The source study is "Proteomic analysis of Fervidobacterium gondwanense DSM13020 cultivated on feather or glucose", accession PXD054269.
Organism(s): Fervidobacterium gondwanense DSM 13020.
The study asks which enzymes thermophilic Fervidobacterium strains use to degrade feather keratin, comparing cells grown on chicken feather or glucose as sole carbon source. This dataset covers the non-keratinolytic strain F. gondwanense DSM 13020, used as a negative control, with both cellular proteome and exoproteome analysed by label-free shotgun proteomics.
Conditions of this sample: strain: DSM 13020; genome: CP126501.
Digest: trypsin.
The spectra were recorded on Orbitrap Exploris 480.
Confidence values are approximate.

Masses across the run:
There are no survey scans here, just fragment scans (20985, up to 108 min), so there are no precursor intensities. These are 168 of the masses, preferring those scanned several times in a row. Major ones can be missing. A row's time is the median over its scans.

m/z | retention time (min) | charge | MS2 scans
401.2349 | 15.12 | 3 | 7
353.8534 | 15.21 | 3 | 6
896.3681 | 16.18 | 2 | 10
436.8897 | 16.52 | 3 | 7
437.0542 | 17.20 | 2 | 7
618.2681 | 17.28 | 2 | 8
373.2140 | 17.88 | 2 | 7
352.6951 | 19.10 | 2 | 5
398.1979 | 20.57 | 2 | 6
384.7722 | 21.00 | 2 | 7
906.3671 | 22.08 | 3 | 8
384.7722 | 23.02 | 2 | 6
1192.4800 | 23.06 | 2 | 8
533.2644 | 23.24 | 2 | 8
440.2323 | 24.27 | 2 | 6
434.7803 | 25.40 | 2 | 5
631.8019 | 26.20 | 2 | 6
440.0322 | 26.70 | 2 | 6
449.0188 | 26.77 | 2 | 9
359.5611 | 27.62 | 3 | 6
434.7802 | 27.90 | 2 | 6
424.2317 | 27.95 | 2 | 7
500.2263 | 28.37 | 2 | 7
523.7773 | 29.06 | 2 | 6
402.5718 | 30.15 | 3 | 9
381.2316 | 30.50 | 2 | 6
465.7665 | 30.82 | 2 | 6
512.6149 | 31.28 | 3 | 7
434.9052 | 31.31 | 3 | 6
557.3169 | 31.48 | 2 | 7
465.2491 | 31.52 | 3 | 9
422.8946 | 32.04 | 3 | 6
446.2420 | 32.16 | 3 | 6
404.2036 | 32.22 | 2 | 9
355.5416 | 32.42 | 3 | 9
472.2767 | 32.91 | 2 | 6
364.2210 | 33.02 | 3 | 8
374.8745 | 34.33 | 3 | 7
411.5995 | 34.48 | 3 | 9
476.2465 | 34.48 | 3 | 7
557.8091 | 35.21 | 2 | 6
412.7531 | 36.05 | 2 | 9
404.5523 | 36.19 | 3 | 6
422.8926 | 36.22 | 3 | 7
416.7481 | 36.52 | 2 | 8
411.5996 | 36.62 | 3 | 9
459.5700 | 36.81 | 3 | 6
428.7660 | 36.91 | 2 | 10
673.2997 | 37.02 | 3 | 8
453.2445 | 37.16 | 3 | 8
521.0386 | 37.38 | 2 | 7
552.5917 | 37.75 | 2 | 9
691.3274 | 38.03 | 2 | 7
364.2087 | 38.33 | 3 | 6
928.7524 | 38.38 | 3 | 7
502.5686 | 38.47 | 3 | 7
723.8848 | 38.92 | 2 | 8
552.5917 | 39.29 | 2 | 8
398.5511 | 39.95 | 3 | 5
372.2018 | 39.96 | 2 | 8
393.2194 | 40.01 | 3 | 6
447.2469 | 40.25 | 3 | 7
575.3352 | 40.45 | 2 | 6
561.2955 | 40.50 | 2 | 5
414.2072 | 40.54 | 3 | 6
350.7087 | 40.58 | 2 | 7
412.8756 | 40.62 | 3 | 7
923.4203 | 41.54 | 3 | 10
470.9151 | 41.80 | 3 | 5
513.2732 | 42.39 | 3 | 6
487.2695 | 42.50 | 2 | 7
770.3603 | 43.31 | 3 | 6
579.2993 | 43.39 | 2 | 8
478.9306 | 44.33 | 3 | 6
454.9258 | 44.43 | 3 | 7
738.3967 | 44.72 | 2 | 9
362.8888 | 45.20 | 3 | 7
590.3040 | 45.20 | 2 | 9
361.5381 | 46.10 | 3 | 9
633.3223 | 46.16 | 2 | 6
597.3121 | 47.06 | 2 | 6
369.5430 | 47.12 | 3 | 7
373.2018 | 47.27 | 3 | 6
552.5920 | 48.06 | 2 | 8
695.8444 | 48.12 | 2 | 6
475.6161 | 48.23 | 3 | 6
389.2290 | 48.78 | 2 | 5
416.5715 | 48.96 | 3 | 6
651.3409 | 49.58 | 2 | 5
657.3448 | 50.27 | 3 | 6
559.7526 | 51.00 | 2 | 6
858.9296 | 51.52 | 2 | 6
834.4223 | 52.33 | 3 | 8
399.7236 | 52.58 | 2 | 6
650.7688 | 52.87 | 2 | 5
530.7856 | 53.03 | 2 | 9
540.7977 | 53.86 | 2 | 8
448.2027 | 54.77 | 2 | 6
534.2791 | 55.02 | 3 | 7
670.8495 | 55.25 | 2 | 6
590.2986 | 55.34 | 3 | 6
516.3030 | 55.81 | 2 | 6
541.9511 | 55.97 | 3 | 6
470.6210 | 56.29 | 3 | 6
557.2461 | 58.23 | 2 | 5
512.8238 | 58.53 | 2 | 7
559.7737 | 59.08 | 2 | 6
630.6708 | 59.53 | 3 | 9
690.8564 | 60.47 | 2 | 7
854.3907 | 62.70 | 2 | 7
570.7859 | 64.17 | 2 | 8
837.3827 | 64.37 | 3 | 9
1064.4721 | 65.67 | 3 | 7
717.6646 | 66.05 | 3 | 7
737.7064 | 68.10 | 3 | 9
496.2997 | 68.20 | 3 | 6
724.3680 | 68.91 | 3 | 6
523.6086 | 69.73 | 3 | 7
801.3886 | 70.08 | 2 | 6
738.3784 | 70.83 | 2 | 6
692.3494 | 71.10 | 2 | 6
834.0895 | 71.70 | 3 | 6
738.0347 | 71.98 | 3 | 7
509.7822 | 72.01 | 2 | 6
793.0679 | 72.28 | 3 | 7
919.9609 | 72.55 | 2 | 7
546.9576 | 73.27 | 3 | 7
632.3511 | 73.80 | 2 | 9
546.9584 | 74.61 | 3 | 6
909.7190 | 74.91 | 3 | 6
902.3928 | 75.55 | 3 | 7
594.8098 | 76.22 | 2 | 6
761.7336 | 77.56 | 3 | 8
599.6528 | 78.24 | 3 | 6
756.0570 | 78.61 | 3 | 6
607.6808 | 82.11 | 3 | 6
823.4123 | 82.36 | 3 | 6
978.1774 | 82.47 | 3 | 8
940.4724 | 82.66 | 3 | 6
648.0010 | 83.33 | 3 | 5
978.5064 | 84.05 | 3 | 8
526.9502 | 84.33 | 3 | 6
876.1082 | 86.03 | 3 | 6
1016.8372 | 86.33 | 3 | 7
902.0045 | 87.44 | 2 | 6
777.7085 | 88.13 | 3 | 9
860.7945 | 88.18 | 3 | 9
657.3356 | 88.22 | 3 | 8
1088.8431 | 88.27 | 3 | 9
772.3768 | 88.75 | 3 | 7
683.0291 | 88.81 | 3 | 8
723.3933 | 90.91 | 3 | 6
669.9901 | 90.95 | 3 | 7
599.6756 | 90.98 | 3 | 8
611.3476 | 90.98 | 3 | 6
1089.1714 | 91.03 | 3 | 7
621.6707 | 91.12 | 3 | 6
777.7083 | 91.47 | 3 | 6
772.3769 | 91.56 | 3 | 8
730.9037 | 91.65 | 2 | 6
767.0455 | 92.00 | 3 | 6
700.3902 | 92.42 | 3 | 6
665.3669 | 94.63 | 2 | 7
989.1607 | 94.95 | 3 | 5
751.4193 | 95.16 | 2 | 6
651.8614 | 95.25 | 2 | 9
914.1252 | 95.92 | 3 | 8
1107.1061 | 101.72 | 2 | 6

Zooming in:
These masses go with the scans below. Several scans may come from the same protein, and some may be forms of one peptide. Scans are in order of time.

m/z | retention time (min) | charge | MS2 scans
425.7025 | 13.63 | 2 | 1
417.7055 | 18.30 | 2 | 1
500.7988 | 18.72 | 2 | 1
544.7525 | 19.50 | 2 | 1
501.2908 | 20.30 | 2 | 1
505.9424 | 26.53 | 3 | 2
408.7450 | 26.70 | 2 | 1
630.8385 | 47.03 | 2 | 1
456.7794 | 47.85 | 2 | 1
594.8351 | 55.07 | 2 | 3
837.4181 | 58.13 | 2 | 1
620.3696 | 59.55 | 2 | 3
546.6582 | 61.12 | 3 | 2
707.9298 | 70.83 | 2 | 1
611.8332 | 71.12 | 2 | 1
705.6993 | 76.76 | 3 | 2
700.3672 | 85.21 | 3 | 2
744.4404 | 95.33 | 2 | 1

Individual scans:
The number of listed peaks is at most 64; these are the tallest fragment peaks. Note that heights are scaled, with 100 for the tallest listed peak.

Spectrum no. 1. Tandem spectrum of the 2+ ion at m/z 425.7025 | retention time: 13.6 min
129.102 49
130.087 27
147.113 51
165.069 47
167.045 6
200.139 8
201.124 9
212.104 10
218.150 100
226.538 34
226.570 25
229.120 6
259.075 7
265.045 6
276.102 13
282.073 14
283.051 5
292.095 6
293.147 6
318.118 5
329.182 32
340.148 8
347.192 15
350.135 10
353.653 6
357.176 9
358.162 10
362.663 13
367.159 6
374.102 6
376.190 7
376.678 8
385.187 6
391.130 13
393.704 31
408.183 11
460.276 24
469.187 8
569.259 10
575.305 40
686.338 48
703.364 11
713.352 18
Peak assignments: y(1) = 147.113 | y(2) = 218.150 | y(4) = 460.276 | y(5) = 575.305 | y(6) = 703.364 | b(2) = 276.102 | b(3) = 391.130 | y(1)-H2O = 129.102 | y(1)-NH3 = 130.087 | y(2)-H2O = 200.139 | y(2)-NH3 = 201.124 | y(6)-NH3 = 686.338 | b(2)-CH4SO = 212.104 | b(2)-NH3 = 259.075 | b(3)-NH3 = 374.102 | b(5)-CH4SO = 569.259 | precursor-CH4SO²⁺ = 393.704 | internal DEI = 358.162
ID: M[Oxidation]QDEIAK
Match confidence: highly likely, 90%
Could also be: M[Oxidation]QDIEAK (less likely, 10%)
The order of two neighbouring residues is in doubt.

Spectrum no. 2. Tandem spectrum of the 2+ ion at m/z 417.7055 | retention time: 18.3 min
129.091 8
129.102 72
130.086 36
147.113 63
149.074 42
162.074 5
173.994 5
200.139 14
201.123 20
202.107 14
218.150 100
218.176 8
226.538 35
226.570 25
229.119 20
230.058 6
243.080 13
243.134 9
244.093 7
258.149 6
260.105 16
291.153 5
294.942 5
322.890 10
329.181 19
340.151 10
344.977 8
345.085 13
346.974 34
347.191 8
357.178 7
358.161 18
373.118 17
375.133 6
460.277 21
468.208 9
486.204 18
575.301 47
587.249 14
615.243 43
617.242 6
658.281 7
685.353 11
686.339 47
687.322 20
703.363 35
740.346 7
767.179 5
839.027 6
Compared with scan 1, the neutral mass is about 15.99 Da lighter. Recurring here: that scan's y(1), y(2), y(4), y(5) and y(6). Moved by the same mass: scan 1's b(2) to 260.105, b(3) to 375.133.
Peak assignments: y(1) = 147.113 | y(2) = 218.150 | y(4) = 460.277 | y(5) = 575.301 | y(6) = 703.363 | b(2) = 260.105 | b(3) = 375.133 | y(1)-H2O = 129.102 | y(1)-NH3 = 130.086 | y(2)-H2O = 200.139 | y(2)-NH3 = 201.123 | y(6)-H2O = 685.353 | y(6)-NH3 = 686.339 | b(2)-NH3 = 243.080 | internal EI = 243.134 | internal QD = 244.093 | internal DEI-H2O = 340.151 | internal DEI = 358.161
ID: MQDEIAK
Match confidence: highly likely, 95%

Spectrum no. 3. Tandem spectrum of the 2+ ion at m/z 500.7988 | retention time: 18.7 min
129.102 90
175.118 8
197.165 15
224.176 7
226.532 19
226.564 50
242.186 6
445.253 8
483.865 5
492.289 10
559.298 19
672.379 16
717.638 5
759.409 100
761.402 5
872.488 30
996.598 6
Peak assignments: y(1) = 175.118 | y(5) = 445.253 | y(6) = 559.298 | y(7) = 672.379 | y(8) = 759.409 | y(9) = 872.488 | b(2) = 242.186 | b(2)-H2O = 224.176 | precursor-NH3²⁺ = 492.289
ID: KISLNGAAAR
Match confidence: almost certain, 99%

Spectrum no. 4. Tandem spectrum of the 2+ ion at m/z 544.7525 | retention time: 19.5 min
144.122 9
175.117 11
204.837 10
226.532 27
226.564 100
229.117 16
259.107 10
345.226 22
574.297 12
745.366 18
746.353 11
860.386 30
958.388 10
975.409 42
Peak assignments: y(1) = 175.117 | y(3) = 345.226 | y(5) = 574.297 | y(7) = 745.366 | y(8) = 860.386 | y(9) = 975.409 | b(2) = 229.117 | y(9)-NH3 = 958.388
ID: IDDNGNDGLR
Match confidence: almost certain, 99%

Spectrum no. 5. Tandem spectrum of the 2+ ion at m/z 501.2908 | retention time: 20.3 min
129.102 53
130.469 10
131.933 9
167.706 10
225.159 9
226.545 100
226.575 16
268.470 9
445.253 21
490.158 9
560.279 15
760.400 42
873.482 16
Compared with scan 3, the neutral mass is about 0.98 Da heavier. Recurring here: that scan's y(5). Moved by the same mass: that scan's y(6) to 560.279, y(8) to 760.400, y(9) to 873.482.
Peak assignments: y(5) = 445.253 | y(6) = 560.279 | y(8) = 760.400 | y(9) = 873.482 | b(2)-NH3 = 225.159
ID: KISLN[Deamidated]GAAAR
Match confidence: highly likely, 90%

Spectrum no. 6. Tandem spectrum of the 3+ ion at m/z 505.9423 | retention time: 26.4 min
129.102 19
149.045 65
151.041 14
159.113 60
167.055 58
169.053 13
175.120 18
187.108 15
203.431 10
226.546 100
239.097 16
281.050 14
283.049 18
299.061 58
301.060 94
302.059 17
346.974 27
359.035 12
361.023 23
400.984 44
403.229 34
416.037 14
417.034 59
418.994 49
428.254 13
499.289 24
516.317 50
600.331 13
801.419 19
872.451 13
Peak assignments: y(1) = 175.120 | y(3) = 403.229 | y(4) = 516.317 | b(4) = 428.254 | b(5) = 499.289 | b(6) = 600.331 | b(8) = 801.419 | b(9) = 872.451
ID: KGELATSNAQLVER
Match confidence: almost certain, 99%

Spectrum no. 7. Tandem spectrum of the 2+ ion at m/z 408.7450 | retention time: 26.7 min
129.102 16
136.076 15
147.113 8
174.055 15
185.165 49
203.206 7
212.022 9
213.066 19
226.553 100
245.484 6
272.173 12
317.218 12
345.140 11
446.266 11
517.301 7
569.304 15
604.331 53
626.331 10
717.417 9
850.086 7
Peak assignments: y(1) = 147.113 | y(3) = 317.218 | y(4) = 446.266 | y(5) = 517.301 | y(6) = 604.331 | y(7) = 717.417 | y(1)-H2O = 129.102 | a(2) = 185.165 | internal SAEG = 345.140
ID: VLSAEGIK
Match confidence: almost certain, 99%

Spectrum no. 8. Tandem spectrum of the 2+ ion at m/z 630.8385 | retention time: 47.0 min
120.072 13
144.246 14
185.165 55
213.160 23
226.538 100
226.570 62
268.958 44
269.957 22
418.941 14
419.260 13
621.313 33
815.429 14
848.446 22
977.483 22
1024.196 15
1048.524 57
Peak assignments: y(5) = 621.313 | y(7) = 848.446 | y(8) = 977.483 | y(9) = 1048.524 | b(2) = 213.160 | a(2) = 185.165
ID: LVAEQVANFNR
Match confidence: highly likely, 90%

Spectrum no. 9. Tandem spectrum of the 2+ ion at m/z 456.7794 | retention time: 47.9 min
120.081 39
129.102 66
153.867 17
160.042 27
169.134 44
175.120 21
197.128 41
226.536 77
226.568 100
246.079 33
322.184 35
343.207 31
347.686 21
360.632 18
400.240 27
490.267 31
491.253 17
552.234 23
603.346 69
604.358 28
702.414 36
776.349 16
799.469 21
Peak assignments: y(1) = 175.120 | y(4) = 490.267 | y(5) = 603.346 | y(6) = 702.414 | y(7) = 799.469 | y(7)²⁺ = 400.240
ID: IPVITVDR
Match confidence: almost certain, 99%

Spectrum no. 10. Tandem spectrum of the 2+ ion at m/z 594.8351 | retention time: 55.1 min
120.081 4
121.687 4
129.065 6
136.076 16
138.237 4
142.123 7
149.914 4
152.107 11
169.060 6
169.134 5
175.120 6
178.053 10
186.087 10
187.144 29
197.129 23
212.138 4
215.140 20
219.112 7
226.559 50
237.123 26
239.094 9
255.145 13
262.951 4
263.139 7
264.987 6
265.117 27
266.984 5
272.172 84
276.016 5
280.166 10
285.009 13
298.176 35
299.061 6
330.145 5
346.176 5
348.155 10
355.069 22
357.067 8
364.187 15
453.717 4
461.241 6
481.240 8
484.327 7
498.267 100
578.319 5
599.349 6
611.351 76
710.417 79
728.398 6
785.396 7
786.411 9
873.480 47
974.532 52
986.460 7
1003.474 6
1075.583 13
Peak assignments: y(1) = 175.120 | y(2) = 272.172 | y(4) = 498.267 | y(5) = 611.351 | y(6) = 710.417 | y(7) = 873.480 | y(8) = 974.532 | y(9) = 1075.583 | b(2) = 215.140 | b(5) = 578.319 | y(2)-NH3 = 255.145 | y(4)-NH3 = 481.240 | b(2)-H2O = 197.129 | b(3)-H2O = 298.176 | b(4)-H2O = 461.241 | a(2) = 187.144 | internal TY-CO = 237.123 | internal YV = 263.139 | internal TY = 265.117 | internal TYV-H2O = 346.176 | internal TYV = 364.187 | immonium Y = 136.076
ID: LTTYVIPEPR
Match confidence: almost certain, 99%

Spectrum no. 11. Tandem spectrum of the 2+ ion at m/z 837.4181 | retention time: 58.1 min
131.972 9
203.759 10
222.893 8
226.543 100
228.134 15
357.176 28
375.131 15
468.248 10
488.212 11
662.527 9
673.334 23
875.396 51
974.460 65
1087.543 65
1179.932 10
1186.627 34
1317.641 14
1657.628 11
Peak assignments: y(6) = 673.334 | y(8) = 875.396 | y(9) = 974.460 | y(10) = 1087.543 | y(11) = 1186.627 | y(12) = 1317.641 | b(2) = 228.134 | b(3) = 357.176 | b(4) = 488.212 | internal NEM = 375.131
ID: INEMVIVSDVNNGNR
Match confidence: almost certain, 99%

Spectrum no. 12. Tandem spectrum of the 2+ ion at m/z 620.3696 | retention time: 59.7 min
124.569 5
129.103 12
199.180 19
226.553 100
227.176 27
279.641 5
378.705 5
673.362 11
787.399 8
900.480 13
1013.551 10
Peak assignments: y(6) = 673.362 | y(7) = 787.399 | y(8) = 900.480 | y(9) = 1013.551 | b(2) = 227.176 | y(1)-H2O = 129.103 | a(2) = 199.180
ID: ILILNPDNTVK
Match confidence: highly likely, 90%

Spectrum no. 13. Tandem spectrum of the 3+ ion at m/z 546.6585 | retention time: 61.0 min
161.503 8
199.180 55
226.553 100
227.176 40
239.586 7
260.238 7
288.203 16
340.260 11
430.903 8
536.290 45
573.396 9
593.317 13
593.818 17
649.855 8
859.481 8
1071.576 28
Peak assignments: y(2) = 288.203 | y(9) = 1071.576 | y(9)²⁺ = 536.290 | y(10)²⁺ = 593.317 | y(11)²⁺ = 649.855 | b(2) = 227.176 | b(3) = 340.260 | a(2) = 199.180 | y(10)²⁺ isotope = 593.818
ID: ILILNPDNTVKEIR
Match confidence: highly likely, 90%

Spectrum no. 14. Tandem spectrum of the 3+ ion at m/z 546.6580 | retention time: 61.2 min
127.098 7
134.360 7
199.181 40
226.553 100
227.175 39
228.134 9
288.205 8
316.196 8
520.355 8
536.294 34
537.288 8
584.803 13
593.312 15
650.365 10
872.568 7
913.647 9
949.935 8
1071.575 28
Same precursor as scan 13 and at about the same time. The peaks in common include that scan's b(2), y(2), y(9), y(9)²⁺ and y(10)²⁺.
Peak assignments: y(2) = 288.205 | y(9) = 1071.575 | y(9)²⁺ = 536.294 | y(10)²⁺ = 593.312 | b(2) = 227.175 | y(10)-NH3²⁺ = 584.803 | a(2) = 199.181 | internal LN = 228.134
ID: ILILNPDNTVKEIR
Match confidence: highly likely, 90%

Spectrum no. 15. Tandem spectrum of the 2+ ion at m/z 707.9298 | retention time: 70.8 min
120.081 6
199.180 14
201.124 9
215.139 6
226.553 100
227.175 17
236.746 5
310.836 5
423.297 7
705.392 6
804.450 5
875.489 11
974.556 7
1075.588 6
Peak assignments: y(7) = 705.392 | y(8) = 804.450 | y(9) = 875.489 | y(10) = 974.556 | y(11) = 1075.588 | b(2) = 227.175 | b(4)-H2O = 423.297 | a(2) = 199.180
ID: LIITVAVTGAEVTK
Match confidence: highly likely, 90%

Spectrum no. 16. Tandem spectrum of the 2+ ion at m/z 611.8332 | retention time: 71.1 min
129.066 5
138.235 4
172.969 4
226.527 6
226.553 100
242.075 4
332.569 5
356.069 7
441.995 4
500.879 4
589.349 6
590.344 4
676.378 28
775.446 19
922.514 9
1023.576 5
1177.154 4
Peak assignments: y(5) = 589.349 | y(6) = 676.378 | y(7) = 775.446 | y(8) = 922.514 | b(2) = 129.066
ID: AGATFVSPFIGR
Match confidence: almost certain, 99%

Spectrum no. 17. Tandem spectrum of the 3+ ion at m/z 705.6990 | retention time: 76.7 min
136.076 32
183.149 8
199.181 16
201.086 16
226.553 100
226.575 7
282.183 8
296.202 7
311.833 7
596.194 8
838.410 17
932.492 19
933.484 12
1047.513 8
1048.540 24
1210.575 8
Peak assignments: y(8) = 932.492 | y(9) = 1047.513 | y(10) = 1210.575 | a(2) = 199.181 | immonium Y = 136.076
ID: IIIM[Oxidation]AFSIYDPNEYKGPK
Match confidence: about even, 60%
Could also be: something unlisted (about even, 40%)

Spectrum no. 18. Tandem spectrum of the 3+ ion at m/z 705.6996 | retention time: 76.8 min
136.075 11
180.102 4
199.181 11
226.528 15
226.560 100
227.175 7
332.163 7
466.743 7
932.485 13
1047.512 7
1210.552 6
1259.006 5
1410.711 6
Peak assignments: y(8) = 932.485 | y(8)²⁺ = 466.743 | y(9) = 1047.512 | y(10) = 1210.552 | y(12) = 1410.711 | b(2) = 227.175 | a(2) = 199.181 | internal IM[Oxidation]A = 332.163 | immonium Y = 136.075
ID: IIIM[Oxidation]AFSIYDPNEYKGPK
Match confidence: highly likely, 90%

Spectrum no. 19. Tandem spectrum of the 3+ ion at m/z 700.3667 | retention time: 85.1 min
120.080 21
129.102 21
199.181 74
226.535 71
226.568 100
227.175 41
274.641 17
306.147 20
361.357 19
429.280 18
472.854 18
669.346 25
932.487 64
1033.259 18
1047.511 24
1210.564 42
Against scan 18, this peptide measures about 16.00 Da lighter. Recurring here: scan 18's b(2), y(8), y(9) and y(10).
Peak assignments: y(4) = 429.280 | y(8) = 932.487 | y(9) = 1047.511 | y(10) = 1210.564 | b(2) = 227.175 | y(1)-H2O = 129.102 | a(2) = 199.181 | immonium F = 120.080
ID: IIIMAFSIYDPNEYKGPK
Match confidence: highly likely, 90%

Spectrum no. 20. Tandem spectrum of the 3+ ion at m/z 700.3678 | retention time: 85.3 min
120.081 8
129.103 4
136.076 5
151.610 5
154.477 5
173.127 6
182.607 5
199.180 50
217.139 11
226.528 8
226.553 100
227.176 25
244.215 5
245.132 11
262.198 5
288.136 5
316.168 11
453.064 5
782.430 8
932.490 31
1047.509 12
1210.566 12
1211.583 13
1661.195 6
Same precursor as scan 19 and at about the same time. The peaks in common include scan 19's b(2), y(8), y(9) and y(10).
Peak assignments: y(8) = 932.490 | y(9) = 1047.509 | y(10) = 1210.566 | b(2) = 227.176 | y(1)-H2O = 129.103 | a(2) = 199.180 | internal IM-CO = 217.139 | internal IM = 245.132 | internal IMA = 316.168 | immonium F = 120.081 | immonium Y = 136.076
ID: IIIMAFSIYDPNEYKGPK
Match confidence: about even, 60%
Could also be: something unlisted (about even, 40%)

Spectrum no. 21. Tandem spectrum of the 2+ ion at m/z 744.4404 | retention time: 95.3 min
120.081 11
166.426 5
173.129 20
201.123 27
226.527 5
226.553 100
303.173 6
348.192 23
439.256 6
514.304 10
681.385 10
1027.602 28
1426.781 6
Peak assignments: y(9) = 1027.602 | y(9)²⁺ = 514.304 | b(2) = 201.123 | b(3) = 348.192 | a(2) = 173.129 | internal IPVE = 439.256 | internal PVELEL = 681.385 | immonium F = 120.081
ID: TVFIPVELELVTK
Match confidence: highly likely, 90%

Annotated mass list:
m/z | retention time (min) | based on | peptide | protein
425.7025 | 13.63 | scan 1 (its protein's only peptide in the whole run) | M[Oxidation]QDEIAK | Periplasmic chaperone for outer membrane proteins Skp (A0A1M7SDX5) (rests on one peptide)
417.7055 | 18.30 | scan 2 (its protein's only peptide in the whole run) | MQDEIAK | Periplasmic chaperone for outer membrane proteins Skp (A0A1M7SDX5) (rests on one peptide)
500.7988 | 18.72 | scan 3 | KISLNGAAAR | panD
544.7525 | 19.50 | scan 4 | IDDNGNDGLR | tal
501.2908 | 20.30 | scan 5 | KISLN[Deamidated]GAAAR | panD
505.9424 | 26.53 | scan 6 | KGELATSNAQLVER | 3-keto-5-aminohexanoate cleavage enzyme (A0A1M7SZ44)
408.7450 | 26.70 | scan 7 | VLSAEGIK | tal
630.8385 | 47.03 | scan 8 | LVAEQVANFNR | Monosaccharide ABC transporter substrate-binding protein, CUT2 family (A0A1M7RTK9)
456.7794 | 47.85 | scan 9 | IPVITVDR | Monosaccharide ABC transporter substrate-binding protein, CUT2 family (A0A1M7RTK9)
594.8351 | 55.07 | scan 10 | LTTYVIPEPR | panD
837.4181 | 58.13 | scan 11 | INEMVIVSDVNNGNR | panD
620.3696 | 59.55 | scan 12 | ILILNPDNTVK | panD
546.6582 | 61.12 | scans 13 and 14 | ILILNPDNTVKEIR | panD
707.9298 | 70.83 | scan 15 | LIITVAVTGAEVTK | 3-keto-5-aminohexanoate cleavage enzyme (A0A1M7SZ44)
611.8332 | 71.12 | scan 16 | AGATFVSPFIGR | tal
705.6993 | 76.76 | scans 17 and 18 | IIIM[Oxidation]AFSIYDPNEYKGPK | panD
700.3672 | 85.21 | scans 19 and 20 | IIIMAFSIYDPNEYKGPK | panD
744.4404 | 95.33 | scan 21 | TVFIPVELELVTK | Monosaccharide ABC transporter substrate-binding protein, CUT2 family (A0A1M7RTK9)

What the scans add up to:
- Scans 3, 5, 10, 11, 12, 13, 14, 18 and 19: 6 peptides of Aspartate 1-decarboxylase (panD, A0A1M7SVH9). These scans cover residues 40-64, 68-77 and 85-116 of its 116 residues. Scans 17 and 20 may belong here too.
- Scans 4, 7 and 16: 3 peptides of Probable transaldolase (tal, A0A1M7SV86). These scans cover residues 96-103 and 121-142 of its 217 residues.
- Scans 6 and 15: 2 peptides of 3-keto-5-aminohexanoate cleavage enzyme (SAMN02745226_01370, A0A1M7SZ44). These scans cover residues 4-17 and 232-245 of its 271 residues.
- Scans 8, 9 and 21: 3 peptides of Monosaccharide ABC transporter substrate-binding protein, CUT2 family (SAMN02745226_00135, A0A1M7RTK9). These scans cover residues 101-108, 175-185 and 276-288 of its 288 residues.